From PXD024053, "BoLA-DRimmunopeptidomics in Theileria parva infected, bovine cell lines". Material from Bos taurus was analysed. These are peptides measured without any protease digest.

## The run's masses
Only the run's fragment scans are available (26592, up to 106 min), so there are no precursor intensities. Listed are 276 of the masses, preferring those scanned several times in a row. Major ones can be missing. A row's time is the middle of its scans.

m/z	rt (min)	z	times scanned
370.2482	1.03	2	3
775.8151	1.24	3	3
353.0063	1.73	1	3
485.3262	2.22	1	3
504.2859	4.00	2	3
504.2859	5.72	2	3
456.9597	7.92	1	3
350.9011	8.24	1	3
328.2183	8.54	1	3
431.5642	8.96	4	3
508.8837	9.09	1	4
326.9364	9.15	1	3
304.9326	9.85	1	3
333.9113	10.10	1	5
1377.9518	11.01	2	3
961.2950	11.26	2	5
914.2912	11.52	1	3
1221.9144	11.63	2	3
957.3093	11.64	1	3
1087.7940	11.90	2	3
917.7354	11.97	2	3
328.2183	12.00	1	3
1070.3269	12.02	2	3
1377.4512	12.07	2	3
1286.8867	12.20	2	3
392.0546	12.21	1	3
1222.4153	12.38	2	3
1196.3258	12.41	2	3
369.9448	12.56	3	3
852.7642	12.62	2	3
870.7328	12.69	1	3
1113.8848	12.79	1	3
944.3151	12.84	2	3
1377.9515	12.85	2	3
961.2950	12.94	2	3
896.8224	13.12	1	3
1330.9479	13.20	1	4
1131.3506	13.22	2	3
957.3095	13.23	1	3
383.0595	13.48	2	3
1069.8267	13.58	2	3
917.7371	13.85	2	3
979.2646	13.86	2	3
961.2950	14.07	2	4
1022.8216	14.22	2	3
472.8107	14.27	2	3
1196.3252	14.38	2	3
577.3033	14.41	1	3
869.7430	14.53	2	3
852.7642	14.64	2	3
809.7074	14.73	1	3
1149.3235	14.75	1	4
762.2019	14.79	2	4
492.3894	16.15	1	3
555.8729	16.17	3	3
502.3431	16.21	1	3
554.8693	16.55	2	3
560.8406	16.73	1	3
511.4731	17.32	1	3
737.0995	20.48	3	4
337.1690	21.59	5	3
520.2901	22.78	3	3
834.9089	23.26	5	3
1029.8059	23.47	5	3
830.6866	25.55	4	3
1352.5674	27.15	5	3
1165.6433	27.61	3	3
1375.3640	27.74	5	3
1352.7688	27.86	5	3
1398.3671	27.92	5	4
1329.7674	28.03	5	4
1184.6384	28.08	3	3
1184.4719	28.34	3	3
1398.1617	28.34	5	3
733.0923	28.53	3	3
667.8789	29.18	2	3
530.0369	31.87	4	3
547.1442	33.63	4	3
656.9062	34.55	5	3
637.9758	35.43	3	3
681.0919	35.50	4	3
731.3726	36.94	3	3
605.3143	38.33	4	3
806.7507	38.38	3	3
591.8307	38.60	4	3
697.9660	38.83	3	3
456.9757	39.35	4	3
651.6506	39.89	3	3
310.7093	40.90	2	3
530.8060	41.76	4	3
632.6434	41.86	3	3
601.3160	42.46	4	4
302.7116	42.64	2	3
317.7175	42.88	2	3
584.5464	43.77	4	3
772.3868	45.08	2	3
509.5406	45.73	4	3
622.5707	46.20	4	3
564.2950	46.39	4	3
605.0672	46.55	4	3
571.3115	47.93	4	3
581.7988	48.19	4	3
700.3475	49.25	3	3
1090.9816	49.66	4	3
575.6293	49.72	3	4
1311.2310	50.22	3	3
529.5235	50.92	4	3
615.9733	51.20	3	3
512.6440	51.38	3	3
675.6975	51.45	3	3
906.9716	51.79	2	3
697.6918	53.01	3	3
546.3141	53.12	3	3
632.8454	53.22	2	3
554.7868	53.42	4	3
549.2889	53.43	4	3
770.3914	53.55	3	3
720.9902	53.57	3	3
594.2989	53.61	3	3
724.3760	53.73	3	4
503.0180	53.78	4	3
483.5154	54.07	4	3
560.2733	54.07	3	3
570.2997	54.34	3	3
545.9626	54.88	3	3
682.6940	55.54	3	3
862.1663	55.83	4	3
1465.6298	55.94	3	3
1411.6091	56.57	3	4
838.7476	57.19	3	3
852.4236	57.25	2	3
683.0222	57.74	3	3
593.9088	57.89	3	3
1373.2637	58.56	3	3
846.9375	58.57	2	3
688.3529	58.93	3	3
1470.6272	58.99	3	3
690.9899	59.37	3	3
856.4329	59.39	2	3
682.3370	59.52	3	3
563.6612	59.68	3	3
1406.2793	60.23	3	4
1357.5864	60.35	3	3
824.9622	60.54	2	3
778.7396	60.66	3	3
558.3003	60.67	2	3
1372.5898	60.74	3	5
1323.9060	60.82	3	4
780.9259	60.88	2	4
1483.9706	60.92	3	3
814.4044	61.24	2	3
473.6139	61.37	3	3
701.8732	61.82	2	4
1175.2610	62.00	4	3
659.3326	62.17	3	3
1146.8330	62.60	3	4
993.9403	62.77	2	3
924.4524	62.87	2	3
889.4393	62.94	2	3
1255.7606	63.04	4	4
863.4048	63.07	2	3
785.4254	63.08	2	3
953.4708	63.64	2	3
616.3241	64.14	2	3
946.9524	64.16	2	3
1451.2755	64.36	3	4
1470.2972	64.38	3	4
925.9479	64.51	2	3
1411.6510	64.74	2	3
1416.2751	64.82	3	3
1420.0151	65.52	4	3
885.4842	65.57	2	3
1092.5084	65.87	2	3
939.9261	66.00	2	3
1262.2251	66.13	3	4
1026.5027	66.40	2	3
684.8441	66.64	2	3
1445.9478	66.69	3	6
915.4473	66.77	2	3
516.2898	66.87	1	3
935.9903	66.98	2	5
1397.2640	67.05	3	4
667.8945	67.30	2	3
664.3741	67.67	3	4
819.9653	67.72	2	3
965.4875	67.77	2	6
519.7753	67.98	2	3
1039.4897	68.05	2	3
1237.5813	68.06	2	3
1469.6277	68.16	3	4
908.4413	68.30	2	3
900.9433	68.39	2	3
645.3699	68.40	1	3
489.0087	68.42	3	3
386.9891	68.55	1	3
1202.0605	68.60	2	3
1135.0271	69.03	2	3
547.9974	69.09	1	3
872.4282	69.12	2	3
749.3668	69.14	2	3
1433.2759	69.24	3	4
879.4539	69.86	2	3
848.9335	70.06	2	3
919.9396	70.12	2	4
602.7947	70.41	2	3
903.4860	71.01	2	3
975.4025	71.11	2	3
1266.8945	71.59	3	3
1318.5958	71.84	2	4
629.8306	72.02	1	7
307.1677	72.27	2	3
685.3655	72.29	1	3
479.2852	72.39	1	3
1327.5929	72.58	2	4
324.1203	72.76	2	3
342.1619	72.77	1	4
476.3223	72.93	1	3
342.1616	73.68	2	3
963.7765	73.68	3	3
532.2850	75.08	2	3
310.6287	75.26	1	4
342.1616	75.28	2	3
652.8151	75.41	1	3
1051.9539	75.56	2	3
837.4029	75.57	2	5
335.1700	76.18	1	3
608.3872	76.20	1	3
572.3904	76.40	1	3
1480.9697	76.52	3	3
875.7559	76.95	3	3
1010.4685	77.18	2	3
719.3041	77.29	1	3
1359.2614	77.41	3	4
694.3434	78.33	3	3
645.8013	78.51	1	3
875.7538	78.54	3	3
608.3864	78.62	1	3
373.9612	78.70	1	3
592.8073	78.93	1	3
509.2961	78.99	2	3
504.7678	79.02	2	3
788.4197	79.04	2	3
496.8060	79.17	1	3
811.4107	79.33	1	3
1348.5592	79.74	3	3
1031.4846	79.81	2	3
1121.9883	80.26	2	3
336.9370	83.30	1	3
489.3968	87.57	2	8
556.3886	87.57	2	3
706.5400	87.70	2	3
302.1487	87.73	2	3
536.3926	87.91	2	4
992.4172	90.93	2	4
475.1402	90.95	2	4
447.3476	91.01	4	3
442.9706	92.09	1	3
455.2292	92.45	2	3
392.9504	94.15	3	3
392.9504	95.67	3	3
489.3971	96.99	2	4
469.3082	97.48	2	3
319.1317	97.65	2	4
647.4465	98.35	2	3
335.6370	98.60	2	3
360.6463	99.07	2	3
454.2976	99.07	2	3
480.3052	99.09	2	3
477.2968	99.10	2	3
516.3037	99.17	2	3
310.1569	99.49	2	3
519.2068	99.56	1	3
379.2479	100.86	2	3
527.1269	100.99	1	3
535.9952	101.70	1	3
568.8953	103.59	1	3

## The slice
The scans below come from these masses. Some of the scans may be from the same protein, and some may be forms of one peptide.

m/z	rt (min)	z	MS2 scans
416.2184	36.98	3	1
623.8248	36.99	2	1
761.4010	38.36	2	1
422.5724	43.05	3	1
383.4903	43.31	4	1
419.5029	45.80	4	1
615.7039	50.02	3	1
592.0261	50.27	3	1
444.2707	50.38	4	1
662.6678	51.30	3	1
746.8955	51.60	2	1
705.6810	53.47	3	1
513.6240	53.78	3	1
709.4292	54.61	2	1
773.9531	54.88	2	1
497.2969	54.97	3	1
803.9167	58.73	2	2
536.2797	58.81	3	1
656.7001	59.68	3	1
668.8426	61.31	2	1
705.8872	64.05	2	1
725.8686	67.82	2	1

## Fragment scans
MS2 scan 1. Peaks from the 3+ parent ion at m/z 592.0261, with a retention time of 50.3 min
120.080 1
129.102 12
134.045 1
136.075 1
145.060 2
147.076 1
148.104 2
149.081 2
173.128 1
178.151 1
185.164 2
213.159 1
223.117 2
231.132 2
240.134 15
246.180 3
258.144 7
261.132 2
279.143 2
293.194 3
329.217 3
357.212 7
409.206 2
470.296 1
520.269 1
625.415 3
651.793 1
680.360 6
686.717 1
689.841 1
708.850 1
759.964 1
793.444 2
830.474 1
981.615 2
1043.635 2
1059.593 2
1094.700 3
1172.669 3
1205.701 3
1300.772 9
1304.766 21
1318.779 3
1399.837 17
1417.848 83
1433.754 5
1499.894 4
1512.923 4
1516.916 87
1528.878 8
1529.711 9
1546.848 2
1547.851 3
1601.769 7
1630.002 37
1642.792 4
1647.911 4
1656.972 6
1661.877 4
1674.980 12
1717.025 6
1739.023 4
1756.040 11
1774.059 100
Explained peaks:
immonium F 120.080
b2 145.060
internal-LV-CO 185.164
internal-LV 213.159
b3-H2O 240.134
y2 246.180
b3 258.144
a4 329.217
b4 357.212
b5 470.296
y6 680.360
y7 793.444
b10 981.615
b11 1094.700
y11 1205.701
y12 1304.766
b14 1399.837
y13 1417.848
y14-NH3 1499.894
y14 1516.916
b15 1528.878
y15 1630.002
b16 1656.972
y16 1717.025
parent 1774.059
Rank 1: GSLVIVRAGKISFAEKV
Assignment confidence: 99%
From: Transferrin receptor protein 1 (TFRC, A0AAA9U1C1)

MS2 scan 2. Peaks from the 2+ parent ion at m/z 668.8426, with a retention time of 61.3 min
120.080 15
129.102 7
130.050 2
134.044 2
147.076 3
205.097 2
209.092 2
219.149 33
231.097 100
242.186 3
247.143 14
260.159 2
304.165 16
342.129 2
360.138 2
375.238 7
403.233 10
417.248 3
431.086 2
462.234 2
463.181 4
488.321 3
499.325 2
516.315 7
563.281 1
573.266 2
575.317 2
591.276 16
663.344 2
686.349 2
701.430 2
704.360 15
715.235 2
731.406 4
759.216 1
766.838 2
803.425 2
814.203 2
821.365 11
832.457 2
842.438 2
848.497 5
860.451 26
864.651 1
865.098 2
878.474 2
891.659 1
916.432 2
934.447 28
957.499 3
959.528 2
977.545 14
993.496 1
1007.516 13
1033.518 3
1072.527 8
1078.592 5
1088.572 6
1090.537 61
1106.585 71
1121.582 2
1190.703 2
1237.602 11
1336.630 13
Explained peaks:
immonium F 120.080
y1 134.044
internal-FG 205.097
a2 219.149
y2 231.097
internal-IK 242.186
b2 247.143
b3 304.165
y3-H2O 342.129
y3 360.138
a4 375.238
b4 403.233
internal-FGVI 417.248
internal-KGFE 462.234
internal-GFEE 463.181
a5 488.321
b5 516.315
b7 701.430
y7 821.365
b8 848.497
y8-H2O 916.432
y8 934.447
b9-H2O 959.528
b9 977.545
y9 1033.518
y10-H2O 1072.527
a10 1078.592
b10-H2O 1088.572
y10 1090.537
b10 1106.585
y11 1237.602
Rank 1: VFGVIKGFEEPD
Assignment confidence: 99%
From: Transferrin receptor protein 1 (TFRC, A0AAA9U1C1)

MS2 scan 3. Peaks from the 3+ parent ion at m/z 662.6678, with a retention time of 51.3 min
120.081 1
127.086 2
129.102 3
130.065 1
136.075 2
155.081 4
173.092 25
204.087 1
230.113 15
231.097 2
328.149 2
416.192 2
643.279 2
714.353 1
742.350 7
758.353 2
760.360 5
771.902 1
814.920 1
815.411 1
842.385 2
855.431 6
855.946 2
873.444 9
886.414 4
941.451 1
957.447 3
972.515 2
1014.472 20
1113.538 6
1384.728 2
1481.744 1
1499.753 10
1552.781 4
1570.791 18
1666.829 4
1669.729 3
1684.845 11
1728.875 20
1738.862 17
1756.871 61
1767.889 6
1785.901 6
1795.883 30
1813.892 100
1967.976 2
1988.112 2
Explained peaks:
immonium Y 136.075
y2-H2O 155.081
y2 173.092
y3 230.113
y4 416.192
b5-H2O 643.279
b6-H2O 742.350
y7 758.353
b6 760.360
b7-H2O 855.431
b7 873.444
y8 886.414
y9 957.447
b8 972.515
y10 1014.472
y11 1113.538
b12 1384.728
b13-H2O 1481.744
b13 1499.753
b14-H2O 1552.781
b14 1570.791
a15 1728.875
b15-H2O 1738.862
b15 1756.871
a16 1785.901
b16-H2O 1795.883
b16 1813.892
Rank 1: EPDRYVIVGAQRDAWGPG
Assignment confidence: 99%
From: Transferrin receptor protein 1 (TFRC, A0AAA9U1C1)

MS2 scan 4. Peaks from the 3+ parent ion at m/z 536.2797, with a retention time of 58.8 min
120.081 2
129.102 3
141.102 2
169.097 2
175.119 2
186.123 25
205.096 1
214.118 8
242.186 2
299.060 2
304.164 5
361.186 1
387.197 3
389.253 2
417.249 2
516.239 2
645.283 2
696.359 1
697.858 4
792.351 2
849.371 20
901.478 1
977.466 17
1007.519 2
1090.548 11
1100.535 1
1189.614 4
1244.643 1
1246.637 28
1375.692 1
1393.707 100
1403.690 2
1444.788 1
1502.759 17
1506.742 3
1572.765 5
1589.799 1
Explained peaks:
immonium F 120.081
y1 175.119
a2 186.123
internal-FG 205.096
b2 214.118
internal-IK 242.186
internal-VFG 304.164
b3 361.186
y3 387.197
internal-FGVI 417.249
y4 516.239
y5 645.283
y6 792.351
y7 849.371
y8 977.466
y9 1090.548
y10 1189.614
y11 1246.637
y12-H2O 1375.692
y12 1393.707
Rank 1: NVFGVIKGFEEPDR
Assignment confidence: 99%
From: Transferrin receptor protein 1 (TFRC, A0AAA9U1C1)

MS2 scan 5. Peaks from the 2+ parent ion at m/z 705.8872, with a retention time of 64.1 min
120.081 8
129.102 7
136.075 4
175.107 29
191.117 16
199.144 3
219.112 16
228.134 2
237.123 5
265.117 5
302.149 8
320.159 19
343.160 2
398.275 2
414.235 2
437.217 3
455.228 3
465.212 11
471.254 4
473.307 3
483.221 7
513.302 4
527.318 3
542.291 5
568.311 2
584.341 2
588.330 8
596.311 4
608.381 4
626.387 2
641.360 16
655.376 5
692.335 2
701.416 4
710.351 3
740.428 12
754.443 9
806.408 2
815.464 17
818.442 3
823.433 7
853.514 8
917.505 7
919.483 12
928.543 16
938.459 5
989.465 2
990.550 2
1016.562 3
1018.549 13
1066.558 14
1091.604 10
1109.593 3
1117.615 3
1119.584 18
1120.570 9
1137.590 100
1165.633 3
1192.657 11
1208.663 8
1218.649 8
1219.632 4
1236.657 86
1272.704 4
Explained peaks:
immonium F 120.081
immonium Y 136.075
y2 175.107
a2 191.117
internal-VV 199.144
b2 219.112
internal-IN 228.134
internal-TY-CO 237.123
internal-TY 265.117
b3-H2O 302.149
b3 320.159
internal-NLD 343.160
internal-KAVV 398.275
internal-DKAV 414.235
a4 455.228
b4-H2O 465.212
internal-NLDK 471.254
y5 473.307
b4 483.221
a5 568.311
y6 588.330
b5 596.311
b6-H2O 692.335
y7 701.416
b6 710.351
b7-NH3 806.408
y8 815.464
b7 823.433
y9 928.543
b8 938.459
b9 1066.558
y10 1091.604
a10 1109.593
b10-H2O 1119.584
b10-NH3 1120.570
b10 1137.590
y11 1192.657
a11 1208.663
b11-H2O 1218.649
b11-NH3 1219.632
b11 1236.657
Rank 1: AFTYINLDKAVVG
Assignment confidence: 99%
From: Transferrin receptor protein 1 (TFRC, A0AAA9U1C1)

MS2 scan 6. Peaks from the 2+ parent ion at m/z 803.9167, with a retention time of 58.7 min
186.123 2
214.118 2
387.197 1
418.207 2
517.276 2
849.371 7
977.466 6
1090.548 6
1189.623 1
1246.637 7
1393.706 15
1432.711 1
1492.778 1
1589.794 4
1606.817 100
The same neutral mass as scan 4, at another charge and at about the same time. Shared peaks include scan 4's b2, y3, y7, y8, y9, y10, y11 and y12.
Explained peaks:
a2 186.123
b2 214.118
y3 387.197
b4 418.207
b5 517.276
y7 849.371
y8 977.466
y9 1090.548
y10 1189.623
y11 1246.637
y12 1393.706
b13 1432.711
y13 1492.778
parent 1606.817
Rank 1: NVFGVIKGFEEPDR
Assignment confidence: 99%
From: Transferrin receptor protein 1 (TFRC, A0AAA9U1C1)

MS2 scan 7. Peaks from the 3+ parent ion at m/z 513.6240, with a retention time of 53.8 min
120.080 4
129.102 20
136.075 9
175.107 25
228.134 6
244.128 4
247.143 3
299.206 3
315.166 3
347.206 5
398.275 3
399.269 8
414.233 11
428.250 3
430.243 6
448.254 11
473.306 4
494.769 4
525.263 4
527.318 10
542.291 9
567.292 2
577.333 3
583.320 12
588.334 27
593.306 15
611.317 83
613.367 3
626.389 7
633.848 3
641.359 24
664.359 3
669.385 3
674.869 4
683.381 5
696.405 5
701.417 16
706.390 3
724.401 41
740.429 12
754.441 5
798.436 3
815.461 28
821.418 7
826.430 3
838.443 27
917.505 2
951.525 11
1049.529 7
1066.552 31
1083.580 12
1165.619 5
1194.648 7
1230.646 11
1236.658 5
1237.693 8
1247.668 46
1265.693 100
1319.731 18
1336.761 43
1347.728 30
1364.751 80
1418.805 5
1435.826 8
Relative to scan 5, the neutral mass is about 128.09 Da heavier. The peaks in common include that scan's y2, y5, y6, y7 and y8. Moved by the same mass: that scan's b2 to 347.206 (b3 here), b3 to 448.254 (b4 here), b4 to 611.317 (b5 here), b5 to 724.401 (b6 here), b6 to 838.443 (b7 here).
Explained peaks:
immonium F 120.080
immonium Y 136.075
y2 175.107
internal-IN 228.134
internal-DK 244.128
internal-KAV 299.206
internal-DKA 315.166
b3 347.206
internal-KAVV 398.275
internal-DKAV 414.233
internal-LDKA 428.250
b4-H2O 430.243
b4 448.254
y5 473.306
b9-NH3^2 525.263
a5 583.320
y6 588.334
b5-H2O 593.306
b5 611.317
a6 696.405
y7 701.417
b6-H2O 706.390
b6 724.401
y8-NH3 798.436
y8 815.461
b7-NH3 821.418
b7 838.443
b8 951.525
b9-NH3 1049.529
b9 1066.552
b10 1194.648
a11 1237.693
b11-H2O 1247.668
b11 1265.693
a12 1336.761
b12-NH3 1347.728
b12 1364.751
Rank 1: KAFTYINLDKAVVG
Assignment confidence: 99%
From: Transferrin receptor protein 1 (TFRC, A0AAA9U1C1)

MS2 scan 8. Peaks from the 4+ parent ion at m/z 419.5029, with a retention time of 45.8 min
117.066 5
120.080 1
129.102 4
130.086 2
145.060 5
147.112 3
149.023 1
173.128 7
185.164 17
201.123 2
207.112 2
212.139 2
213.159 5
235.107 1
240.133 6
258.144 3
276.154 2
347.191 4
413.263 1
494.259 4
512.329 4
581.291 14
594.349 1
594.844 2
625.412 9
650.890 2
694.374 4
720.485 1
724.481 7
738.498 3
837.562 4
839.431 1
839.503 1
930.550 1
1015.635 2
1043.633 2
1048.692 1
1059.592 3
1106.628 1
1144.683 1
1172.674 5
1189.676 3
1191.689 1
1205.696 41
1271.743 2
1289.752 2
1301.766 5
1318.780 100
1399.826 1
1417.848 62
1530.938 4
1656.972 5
Against scan 1, the neutral mass is about 99.07 Da lighter. The peaks in common include scan 1's b2, b3 and b14. Moved by the same mass: scan 1's y6 to 581.291 (y5 here), y7 to 694.374 (y6 here), y11 to 1106.628 (y10 here), y12 to 1205.696 (y11 here), y13 to 1318.780 (y12 here).
Explained peaks:
a2 117.066
immonium F 120.080
y1-H2O 129.102
y1-NH3 130.086
b2 145.060
y1 147.112
internal-SL-CO 173.128
internal-LV-CO 185.164
internal-SL 201.123
internal-SF-CO 207.112
internal-LV 213.159
internal-SF 235.107
b3-H2O 240.133
b3 258.144
y2 276.154
y3 347.191
internal-RAGK 413.263
y4 494.259
y5 581.291
y11-H2O^2 594.349
y11-NH3^2 594.844
y12-H2O^2 650.890
y6 694.374
y10 1106.628
y11 1205.696
y12 1318.780
b14 1399.826
y13 1417.848
y14 1530.938
Rank 1: GSLVIVRAGKISFAEK
Assignment confidence: 99%
From: Transferrin receptor protein 1 (TFRC, A0AAA9U1C1)

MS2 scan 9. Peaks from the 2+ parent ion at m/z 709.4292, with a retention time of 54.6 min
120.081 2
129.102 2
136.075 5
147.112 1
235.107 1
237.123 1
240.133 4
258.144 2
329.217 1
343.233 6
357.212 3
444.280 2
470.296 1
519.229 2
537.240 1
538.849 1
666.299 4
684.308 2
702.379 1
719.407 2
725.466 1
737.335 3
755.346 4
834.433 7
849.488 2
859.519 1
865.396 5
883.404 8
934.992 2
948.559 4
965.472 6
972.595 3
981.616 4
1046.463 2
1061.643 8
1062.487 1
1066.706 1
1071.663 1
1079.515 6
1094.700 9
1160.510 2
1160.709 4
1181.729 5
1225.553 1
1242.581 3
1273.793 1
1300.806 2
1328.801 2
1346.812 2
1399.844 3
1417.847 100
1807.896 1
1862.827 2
Compared with scan 8, the neutral mass is about 257.14 Da lighter. Shared peaks include scan 8's b3. Moved by the same mass: that scan's y4 to 237.123 (y2 here), y10 to 849.488 (y8 here), y11 to 948.559 (y9 here), y12 to 1061.643 (y10 here), y13 to 1160.709 (y11 here).
Explained peaks:
immonium F 120.081
y2 237.123
b3-H2O 240.133
b3 258.144
a4 329.217
b4 357.212
b5 470.296
b11-H2O^2 538.849
b7 725.466
y8 849.488
y9 948.559
b10 981.616
y10 1061.643
a11 1066.706
b11 1094.700
y11 1160.709
b12 1181.729
y12 1273.793
a13 1300.806
b13 1328.801
parent 1417.847
Rank 1: GSLVIVRAGKISFA
Assignment confidence: 99%
From: Transferrin receptor protein 1 (TFRC, A0AAA9U1C1)

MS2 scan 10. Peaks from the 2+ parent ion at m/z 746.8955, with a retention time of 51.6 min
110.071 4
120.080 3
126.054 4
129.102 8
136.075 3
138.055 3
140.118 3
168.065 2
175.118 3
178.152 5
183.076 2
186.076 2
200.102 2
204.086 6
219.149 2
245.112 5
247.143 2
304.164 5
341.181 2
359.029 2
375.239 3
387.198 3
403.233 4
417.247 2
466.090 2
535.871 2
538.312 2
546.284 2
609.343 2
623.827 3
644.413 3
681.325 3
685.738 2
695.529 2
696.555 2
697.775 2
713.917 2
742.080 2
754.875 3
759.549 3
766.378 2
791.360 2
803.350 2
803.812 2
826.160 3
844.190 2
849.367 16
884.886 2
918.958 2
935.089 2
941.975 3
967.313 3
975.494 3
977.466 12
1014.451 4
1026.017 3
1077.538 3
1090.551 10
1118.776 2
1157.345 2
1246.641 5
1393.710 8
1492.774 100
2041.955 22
Against scan 4, the neutral mass is about 114.04 Da lighter. Shared peaks include that scan's y1, y3, y7, y8, y9, y11 and y12. Moved by the same mass: scan 4's b3 to 247.143 (b2 here).
Explained peaks:
immonium F 120.080
y1 175.118
a2 219.149
b2 247.143
b3 304.164
a4 375.239
y3 387.198
b4 403.233
internal-FGVI 417.247
y11^2 623.827
b6 644.413
y7 849.367
y8 977.466
y9 1090.551
y11 1246.641
y12 1393.710
parent 1492.774
Rank 1: VFGVIKGFEEPDR
Assignment confidence: 99%
From: Transferrin receptor protein 1 (TFRC, A0AAA9U1C1)

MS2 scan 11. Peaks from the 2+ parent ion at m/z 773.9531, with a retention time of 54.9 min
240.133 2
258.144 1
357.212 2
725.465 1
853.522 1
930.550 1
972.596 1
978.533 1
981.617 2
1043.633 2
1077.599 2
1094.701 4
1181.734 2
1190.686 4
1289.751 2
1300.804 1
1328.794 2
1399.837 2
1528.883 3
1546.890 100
Relative to scan 8, this peptide measures about 128.09 Da lighter. The peaks in common include scan 8's b3 and b14. Moved by the same mass: scan 8's y10 to 978.533 (y9 here), y11 to 1077.599 (y10 here), y12 to 1190.686 (y11 here), y13 to 1289.751 (y12 here).
Explained peaks:
b3-H2O 240.133
b3 258.144
b4 357.212
b7 725.465
b9 853.522
y9 978.533
b10 981.617
y10 1077.599
b11 1094.701
b12 1181.734
y11 1190.686
y12 1289.751
a13 1300.804
b13 1328.794
b14 1399.837
parent 1546.890
Rank 1: GSLVIVRAGKISFAE
Assignment confidence: 99%
From: Transferrin receptor protein 1 (TFRC, A0AAA9U1C1)

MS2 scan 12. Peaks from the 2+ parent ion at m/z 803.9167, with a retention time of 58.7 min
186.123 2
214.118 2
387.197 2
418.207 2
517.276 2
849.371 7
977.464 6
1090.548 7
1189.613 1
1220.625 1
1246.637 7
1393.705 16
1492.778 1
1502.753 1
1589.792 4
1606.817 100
Same precursor as scan 6 and at about the same time. Shared peaks include scan 6's y3, y7, y8, y9, y10, y11, y12 and y13.
Explained peaks:
a2 186.123
b2 214.118
y3 387.197
b4 418.207
b5 517.276
y7 849.371
y8 977.464
y9 1090.548
y10 1189.613
b11 1220.625
y11 1246.637
y12 1393.705
y13 1492.778
parent 1606.817
Rank 1: NVFGVIKGFEEPDR
Assignment confidence: 99%
From: Transferrin receptor protein 1 (TFRC, A0AAA9U1C1)

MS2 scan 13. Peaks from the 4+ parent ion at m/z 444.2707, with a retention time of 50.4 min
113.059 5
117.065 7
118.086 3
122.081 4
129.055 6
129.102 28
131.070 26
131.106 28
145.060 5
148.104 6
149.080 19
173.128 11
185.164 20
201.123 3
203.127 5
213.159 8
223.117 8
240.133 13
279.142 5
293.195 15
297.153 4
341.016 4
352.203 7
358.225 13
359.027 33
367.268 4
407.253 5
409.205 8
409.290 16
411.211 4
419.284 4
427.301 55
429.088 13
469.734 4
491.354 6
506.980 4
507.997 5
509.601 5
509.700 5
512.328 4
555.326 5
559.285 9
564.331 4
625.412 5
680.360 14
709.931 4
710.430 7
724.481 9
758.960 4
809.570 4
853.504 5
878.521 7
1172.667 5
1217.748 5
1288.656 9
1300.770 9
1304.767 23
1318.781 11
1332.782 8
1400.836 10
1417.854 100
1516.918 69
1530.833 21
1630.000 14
The same neutral mass as scan 1, at another charge and at about the same time. The peaks in common include that scan's b2, y6, y12, y13, y14 and y15.
Explained peaks:
a2 117.065
y1 118.086
b2 145.060
b3-H2O 240.133
y6 680.360
y14^2 758.960
y12 1304.767
y13 1417.854
y14 1516.918
y15 1630.000
Rank 1: GSLVIVRAGKISFAEKV
Assignment confidence: 90%
From: Transferrin receptor protein 1 (TFRC, A0AAA9U1C1)

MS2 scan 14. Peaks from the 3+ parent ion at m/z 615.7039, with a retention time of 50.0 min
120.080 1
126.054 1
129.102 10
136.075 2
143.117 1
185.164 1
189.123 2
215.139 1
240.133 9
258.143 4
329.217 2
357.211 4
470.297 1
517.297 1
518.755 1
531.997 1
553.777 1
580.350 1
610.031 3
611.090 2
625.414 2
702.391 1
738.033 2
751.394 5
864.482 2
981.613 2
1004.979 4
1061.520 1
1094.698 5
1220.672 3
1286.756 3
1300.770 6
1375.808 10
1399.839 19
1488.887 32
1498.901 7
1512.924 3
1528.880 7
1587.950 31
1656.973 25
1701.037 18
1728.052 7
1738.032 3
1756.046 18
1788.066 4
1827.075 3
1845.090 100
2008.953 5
Relative to scan 1, this peptide measures about 71.03 Da heavier. Recurring here: that scan's b3, b4, b5, b10, b11, b14, b15 and b16. Moved by the same mass: scan 1's y6 to 751.394 (y7 here), y7 to 864.482 (y8 here), y12 to 1375.808 (y13 here), y13 to 1488.887 (y14 here), y14 to 1587.950 (y15 here).
Explained peaks:
immonium F 120.080
y2 189.123
b3-H2O 240.133
b3 258.143
a4 329.217
b4 357.211
b5 470.297
y5 517.297
parent-NH3^3 610.031
y7 751.394
y8 864.482
b10 981.613
b11 1094.698
y13 1375.808
b14 1399.839
y14 1488.887
b15 1528.880
y15 1587.950
b16 1656.973
y16 1701.037
a17 1728.052
b17-H2O 1738.032
b17 1756.046
y17 1788.066
parent 1845.090
Rank 1: GSLVIVRAGKISFAEKVA
Assignment confidence: 99%
From: Transferrin receptor protein 1 (TFRC, A0AAA9U1C1)

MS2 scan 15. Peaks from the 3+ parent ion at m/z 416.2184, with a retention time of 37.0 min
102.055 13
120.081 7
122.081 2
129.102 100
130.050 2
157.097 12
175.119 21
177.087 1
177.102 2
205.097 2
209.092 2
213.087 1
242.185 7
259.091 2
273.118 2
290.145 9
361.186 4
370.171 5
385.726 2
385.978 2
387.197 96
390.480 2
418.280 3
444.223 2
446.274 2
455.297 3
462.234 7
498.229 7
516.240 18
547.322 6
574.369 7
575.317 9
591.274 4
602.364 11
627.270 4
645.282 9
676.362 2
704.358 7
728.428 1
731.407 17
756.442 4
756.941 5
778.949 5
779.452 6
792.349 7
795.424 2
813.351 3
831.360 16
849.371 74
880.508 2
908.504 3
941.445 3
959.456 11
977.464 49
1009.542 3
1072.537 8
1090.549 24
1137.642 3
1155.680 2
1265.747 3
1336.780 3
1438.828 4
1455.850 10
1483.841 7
Against scan 10, this peptide measures about 246.14 Da lighter. The peaks in common include that scan's y1, y3, y7, y8 and y9.
Explained peaks:
immonium E 102.055
immonium F 120.081
a2 129.102
b2 157.097
y1 175.119
internal-GF-CO 177.102
internal-GF 205.097
internal-PD 213.087
a3 242.185
internal-EE 259.091
y2-NH3 273.118
y2 290.145
y3-NH3 370.171
y3 387.197
internal-IKGF 446.274
b5 455.297
internal-KGFE 462.234
y4-H2O 498.229
y4 516.240
a6 574.369
b6 602.364
y5-H2O 627.270
y5 645.282
b7 731.407
y6 792.349
y7-H2O 831.360
y7 849.371
y8-H2O 959.456
y8 977.464
b10 1072.537
y9 1090.549
Rank 1: GVIKGFEEPDR
Assignment confidence: 99%
From: Transferrin receptor protein 1 (TFRC, A0AAA9U1C1)

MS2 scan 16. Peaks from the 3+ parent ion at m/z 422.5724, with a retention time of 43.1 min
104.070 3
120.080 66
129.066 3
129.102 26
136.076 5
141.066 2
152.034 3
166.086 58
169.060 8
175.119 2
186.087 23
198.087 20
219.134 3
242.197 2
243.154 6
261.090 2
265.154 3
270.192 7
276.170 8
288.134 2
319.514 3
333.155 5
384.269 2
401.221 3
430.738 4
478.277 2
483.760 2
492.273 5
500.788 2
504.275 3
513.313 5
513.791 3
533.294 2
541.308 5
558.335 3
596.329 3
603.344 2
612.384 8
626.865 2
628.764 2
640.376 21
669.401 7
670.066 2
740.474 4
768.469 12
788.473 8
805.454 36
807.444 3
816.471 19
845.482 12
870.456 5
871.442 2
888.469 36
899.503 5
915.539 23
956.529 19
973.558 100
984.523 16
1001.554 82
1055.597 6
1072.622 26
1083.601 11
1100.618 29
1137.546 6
Explained peaks:
immonium F 120.080
y1 166.086
b2-NH3 169.060
b2 186.087
y2 265.154
internal-FK 276.170
b3 333.155
b7^2 401.221
b9-H2O^2 492.273
internal-PSRSI 541.308
y10-NH3^2 596.329
internal-PSRSIV 640.376
y7 805.454
b8-H2O 870.456
b8-NH3 871.442
b8 888.469
y8-H2O 915.539
a9 973.558
b9-NH3 984.523
b9 1001.554
a10 1072.622
b10-NH3 1083.601
b10 1100.618
Rank 1: GQFKPSRSIVF
Assignment confidence: 98%
From: Transferrin receptor protein 1 (TFRC, A0AAA9U1C1)

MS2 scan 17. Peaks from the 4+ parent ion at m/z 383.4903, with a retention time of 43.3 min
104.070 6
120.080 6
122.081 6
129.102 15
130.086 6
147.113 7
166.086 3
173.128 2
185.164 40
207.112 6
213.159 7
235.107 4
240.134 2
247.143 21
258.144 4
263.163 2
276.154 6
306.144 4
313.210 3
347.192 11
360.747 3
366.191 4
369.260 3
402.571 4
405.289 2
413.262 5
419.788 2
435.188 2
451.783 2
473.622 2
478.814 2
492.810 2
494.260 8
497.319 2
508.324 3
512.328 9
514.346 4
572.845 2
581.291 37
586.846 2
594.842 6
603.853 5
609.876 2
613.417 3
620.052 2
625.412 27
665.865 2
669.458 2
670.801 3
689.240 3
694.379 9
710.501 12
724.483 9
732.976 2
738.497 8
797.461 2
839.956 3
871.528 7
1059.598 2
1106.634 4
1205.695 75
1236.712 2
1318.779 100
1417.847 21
Against scan 8, this peptide measures about 144.05 Da lighter. Recurring here: scan 8's y3, y4, y5, y6, y10, y11, y12 and y13.
Explained peaks:
immonium F 120.080
y1-H2O 129.102
y1-NH3 130.086
y1 147.113
a2 185.164
internal-SF-CO 207.112
b2 213.159
internal-SF 235.107
y2-H2O 258.144
y2 276.154
internal-SFA 306.144
y3 347.192
internal-IVR 369.260
y11^3 402.571
internal-RAGK 413.262
internal-SFAE 435.188
y4 494.260
y5 581.291
y11-NH3^2 594.842
y6 694.379
y10 1106.634
y11 1205.695
y12 1318.779
y13 1417.847
Rank 1: LVIVRAGKISFAEK
Assignment confidence: 99%
From: Transferrin receptor protein 1 (TFRC, A0AAA9U1C1)

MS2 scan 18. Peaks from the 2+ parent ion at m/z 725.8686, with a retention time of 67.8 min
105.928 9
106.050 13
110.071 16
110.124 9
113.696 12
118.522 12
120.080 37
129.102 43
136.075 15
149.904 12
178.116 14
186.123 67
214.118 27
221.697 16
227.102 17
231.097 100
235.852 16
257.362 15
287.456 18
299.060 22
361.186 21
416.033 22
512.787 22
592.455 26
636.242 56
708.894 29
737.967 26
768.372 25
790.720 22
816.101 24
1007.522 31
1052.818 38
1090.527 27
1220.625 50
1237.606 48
Against scan 2, this peptide measures about 114.05 Da heavier. Shared peaks include that scan's y2, y10 and y11. Shifted by that mass: that scan's b2 to 361.186 (b3 here), b10 to 1220.625 (b11 here).
Explained peaks:
immonium F 120.080
a2 186.123
b2 214.118
internal-EP 227.102
y2 231.097
b3 361.186
y5 636.242
y10 1090.527
b11 1220.625
y11 1237.606
Rank 1: NVFGVIKGFEEPD
Assignment confidence: 70%
From: Transferrin receptor protein 1 (TFRC, A0AAA9U1C1), if the peptide is right

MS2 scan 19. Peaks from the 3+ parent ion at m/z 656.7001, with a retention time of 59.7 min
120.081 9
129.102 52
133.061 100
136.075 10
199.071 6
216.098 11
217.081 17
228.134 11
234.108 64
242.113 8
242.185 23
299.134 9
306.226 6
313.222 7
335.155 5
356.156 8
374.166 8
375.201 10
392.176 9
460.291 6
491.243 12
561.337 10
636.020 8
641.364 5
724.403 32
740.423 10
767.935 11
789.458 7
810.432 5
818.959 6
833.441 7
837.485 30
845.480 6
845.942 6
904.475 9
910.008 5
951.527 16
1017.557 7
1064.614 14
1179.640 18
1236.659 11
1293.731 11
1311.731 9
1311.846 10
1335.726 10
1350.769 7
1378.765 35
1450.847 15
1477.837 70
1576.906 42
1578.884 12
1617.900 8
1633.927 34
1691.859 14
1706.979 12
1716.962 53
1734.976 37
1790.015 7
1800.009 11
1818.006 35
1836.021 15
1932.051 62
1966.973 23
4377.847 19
Explained peaks:
immonium F 120.081
y1 133.061
immonium Y 136.075
y2-H2O 216.098
y2-NH3 217.081
internal-IN 228.134
y2 234.108
b2 242.185
b3 313.222
y3 335.155
y4-H2O 374.166
y4 392.176
b4 460.291
y5 491.243
b5 561.337
b6 724.403
b7 837.485
y9 904.475
b17-NH3^2 910.008
b8 951.527
y10 1017.557
b9 1064.614
b10 1179.640
a12 1350.769
b12 1378.765
b13 1477.837
b14 1576.906
b15 1633.927
a16 1706.979
b16-H2O 1716.962
b16 1734.976
b17-H2O 1818.006
b17 1836.021
Rank 1: LKAFTYINLDKAVVGTTN
Assignment confidence: 98%
From: Transferrin receptor protein 1 (TFRC, A0AAA9U1C1)

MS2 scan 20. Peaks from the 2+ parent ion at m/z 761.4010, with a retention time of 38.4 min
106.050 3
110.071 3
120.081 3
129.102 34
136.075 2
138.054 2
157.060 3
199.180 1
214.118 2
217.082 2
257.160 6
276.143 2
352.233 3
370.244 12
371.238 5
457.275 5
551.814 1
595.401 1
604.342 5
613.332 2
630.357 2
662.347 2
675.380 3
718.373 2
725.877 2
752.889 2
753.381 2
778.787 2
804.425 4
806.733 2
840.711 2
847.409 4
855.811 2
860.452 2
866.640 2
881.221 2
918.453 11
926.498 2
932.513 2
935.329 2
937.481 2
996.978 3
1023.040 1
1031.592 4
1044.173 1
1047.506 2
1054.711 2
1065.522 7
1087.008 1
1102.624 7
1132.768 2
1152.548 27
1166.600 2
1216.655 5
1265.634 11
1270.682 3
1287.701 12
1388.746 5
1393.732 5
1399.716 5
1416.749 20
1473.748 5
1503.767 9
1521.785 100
Explained peaks:
y1 106.050
immonium F 120.081
y2-H2O 217.082
b3 257.160
b4-H2O 352.233
b4 370.244
b5 457.275
b11^2 551.814
b6 604.342
b7 675.380
y7 718.373
y14^2 725.877
parent-NH3^2 752.889
b8 804.425
y8 847.409
y9 918.453
b9 932.513
b10 1031.592
y10-H2O 1047.506
y10 1065.522
b11 1102.624
y11 1152.548
b12 1216.655
y12 1265.634
b13-NH3 1270.682
b13 1287.701
a14 1388.746
y13 1393.732
b14-NH3 1399.716
b14 1416.749
parent 1521.785
Rank 1: AGKISFAEKVANAES
Assignment confidence: 99%
From: Transferrin receptor protein 1 (TFRC, A0AAA9U1C1)

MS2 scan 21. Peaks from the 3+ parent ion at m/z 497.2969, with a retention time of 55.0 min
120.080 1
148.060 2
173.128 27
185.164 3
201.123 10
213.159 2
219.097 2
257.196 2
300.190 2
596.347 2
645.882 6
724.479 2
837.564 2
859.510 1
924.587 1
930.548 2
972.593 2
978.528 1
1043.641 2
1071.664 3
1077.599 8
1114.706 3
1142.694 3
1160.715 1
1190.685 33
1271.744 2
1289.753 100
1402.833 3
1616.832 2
Against scan 11, the neutral mass is about 57.02 Da lighter. The peaks in common include that scan's y9, y10, y11 and y12. Shifted by that mass: that scan's b3 to 201.123 (b2 here), b4 to 300.190 (b3 here), b10 to 924.587 (b9 here).
Explained peaks:
immonium F 120.080
y1 148.060
a2 173.128
internal-LV-CO 185.164
b2 201.123
internal-LV 213.159
y2 219.097
b3 300.190
b9 924.587
y9 978.528
y10 1077.599
y11 1190.685
y12-H2O 1271.744
y12 1289.753
y13 1402.833
Rank 1: SLVIVRAGKISFAE
Assignment confidence: 99%
From: Transferrin receptor protein 1 (TFRC, A0AAA9U1C1)

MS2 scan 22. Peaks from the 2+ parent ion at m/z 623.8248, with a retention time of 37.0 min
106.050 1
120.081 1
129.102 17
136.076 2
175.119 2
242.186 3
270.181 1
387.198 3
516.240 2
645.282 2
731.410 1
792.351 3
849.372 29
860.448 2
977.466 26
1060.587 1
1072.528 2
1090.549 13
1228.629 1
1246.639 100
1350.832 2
The same neutral mass as scan 15, at another charge and at about the same time. Shared peaks include scan 15's y1, y3, y4, y5, y6, y7, y8 and y9.
Explained peaks:
immonium F 120.081
a2 129.102
y1 175.119
a3 242.186
b3 270.181
y3 387.198
y4 516.240
y5 645.282
b7 731.410
y6 792.351
y7 849.372
b8 860.448
y8 977.466
b10 1072.528
y9 1090.549
parent 1246.639
Rank 1: GVIKGFEEPDR
Assignment confidence: 99%
From: Transferrin receptor protein 1 (TFRC, A0AAA9U1C1)

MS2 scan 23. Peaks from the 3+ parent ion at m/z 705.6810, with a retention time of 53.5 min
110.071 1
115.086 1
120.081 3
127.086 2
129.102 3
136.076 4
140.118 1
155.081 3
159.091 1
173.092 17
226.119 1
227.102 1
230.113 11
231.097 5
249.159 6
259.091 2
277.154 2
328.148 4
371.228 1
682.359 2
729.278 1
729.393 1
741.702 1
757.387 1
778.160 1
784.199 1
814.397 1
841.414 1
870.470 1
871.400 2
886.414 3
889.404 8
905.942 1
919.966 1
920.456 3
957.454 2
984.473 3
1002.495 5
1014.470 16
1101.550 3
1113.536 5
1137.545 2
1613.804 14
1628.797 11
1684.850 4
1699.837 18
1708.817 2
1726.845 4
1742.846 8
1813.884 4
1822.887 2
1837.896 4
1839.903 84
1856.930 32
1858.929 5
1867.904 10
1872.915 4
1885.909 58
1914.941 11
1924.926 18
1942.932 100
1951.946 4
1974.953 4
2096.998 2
Against scan 3, the neutral mass is about 129.04 Da heavier. The peaks in common include that scan's y2, y3, y8, y9, y10 and y11. Moved by the same mass: that scan's b6 to 889.404 (b7 here), b7 to 1002.495 (b8 here), b8 to 1101.550 (b9 here), b13 to 1628.797 (b14 here), b14 to 1699.837 (b15 here).
Explained peaks:
immonium Y 136.076
y2-H2O 155.081
immonium W 159.091
y2 173.092
internal-EP 227.102
y3 230.113
a2 231.097
b2 259.091
a3 328.148
b13^2 757.387
b15-H2O^2 841.414
b7-H2O 871.400
y8 886.414
b7 889.404
y17-H2O^2 919.966
y17-NH3^2 920.456
y9 957.454
b8-H2O 984.473
b8 1002.495
y10 1014.470
b9 1101.550
y11 1113.536
b14 1628.797
b15 1699.837
y16-NH3 1742.846
y17-NH3 1839.903
y17 1856.930
b16-H2O 1867.904
b16 1885.909
a17 1914.941
b17-H2O 1924.926
b17 1942.932
Rank 1: EEPDRYVIVGAQRDAWGPG
Assignment confidence: 99%
From: Transferrin receptor protein 1 (TFRC, A0AAA9U1C1)

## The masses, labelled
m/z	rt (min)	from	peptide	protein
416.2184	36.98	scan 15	GVIKGFEEPDR	TFRC
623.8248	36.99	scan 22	GVIKGFEEPDR	TFRC
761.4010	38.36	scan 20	AGKISFAEKVANAES	TFRC
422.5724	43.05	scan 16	GQFKPSRSIVF	TFRC
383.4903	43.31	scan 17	LVIVRAGKISFAEK	TFRC
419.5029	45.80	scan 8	GSLVIVRAGKISFAEK	TFRC
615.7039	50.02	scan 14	GSLVIVRAGKISFAEKVA	TFRC
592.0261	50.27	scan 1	GSLVIVRAGKISFAEKV	TFRC
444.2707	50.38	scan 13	GSLVIVRAGKISFAEKV	TFRC
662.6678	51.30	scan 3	EPDRYVIVGAQRDAWGPG	TFRC
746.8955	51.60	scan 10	VFGVIKGFEEPDR	TFRC
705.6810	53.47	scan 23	EEPDRYVIVGAQRDAWGPG	TFRC
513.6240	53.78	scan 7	KAFTYINLDKAVVG	TFRC
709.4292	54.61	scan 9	GSLVIVRAGKISFA	TFRC
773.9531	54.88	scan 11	GSLVIVRAGKISFAE	TFRC
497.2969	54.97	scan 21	SLVIVRAGKISFAE	TFRC
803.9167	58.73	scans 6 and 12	NVFGVIKGFEEPDR	TFRC
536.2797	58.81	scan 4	NVFGVIKGFEEPDR	TFRC
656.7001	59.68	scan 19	LKAFTYINLDKAVVGTTN	TFRC
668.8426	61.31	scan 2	VFGVIKGFEEPD	TFRC
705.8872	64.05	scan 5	AFTYINLDKAVVG	TFRC
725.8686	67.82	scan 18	NVFGVIKGFEEPD (uncertain)	TFRC, if the peptide is right

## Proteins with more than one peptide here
- Scans 1, 2, 3, 4, 5, 6, 7, 8, 9, 10, 11, 12, 13, 14, 15, 16, 17, 19, 20, 21, 22 and 23: 18 peptides of Transferrin receptor protein 1 (TFRC, A0AAA9U1C1). These scans cover residues 298-319, 434-461, 486-496 and 522-539 of its 806 residues. Scan 18 may belong here too.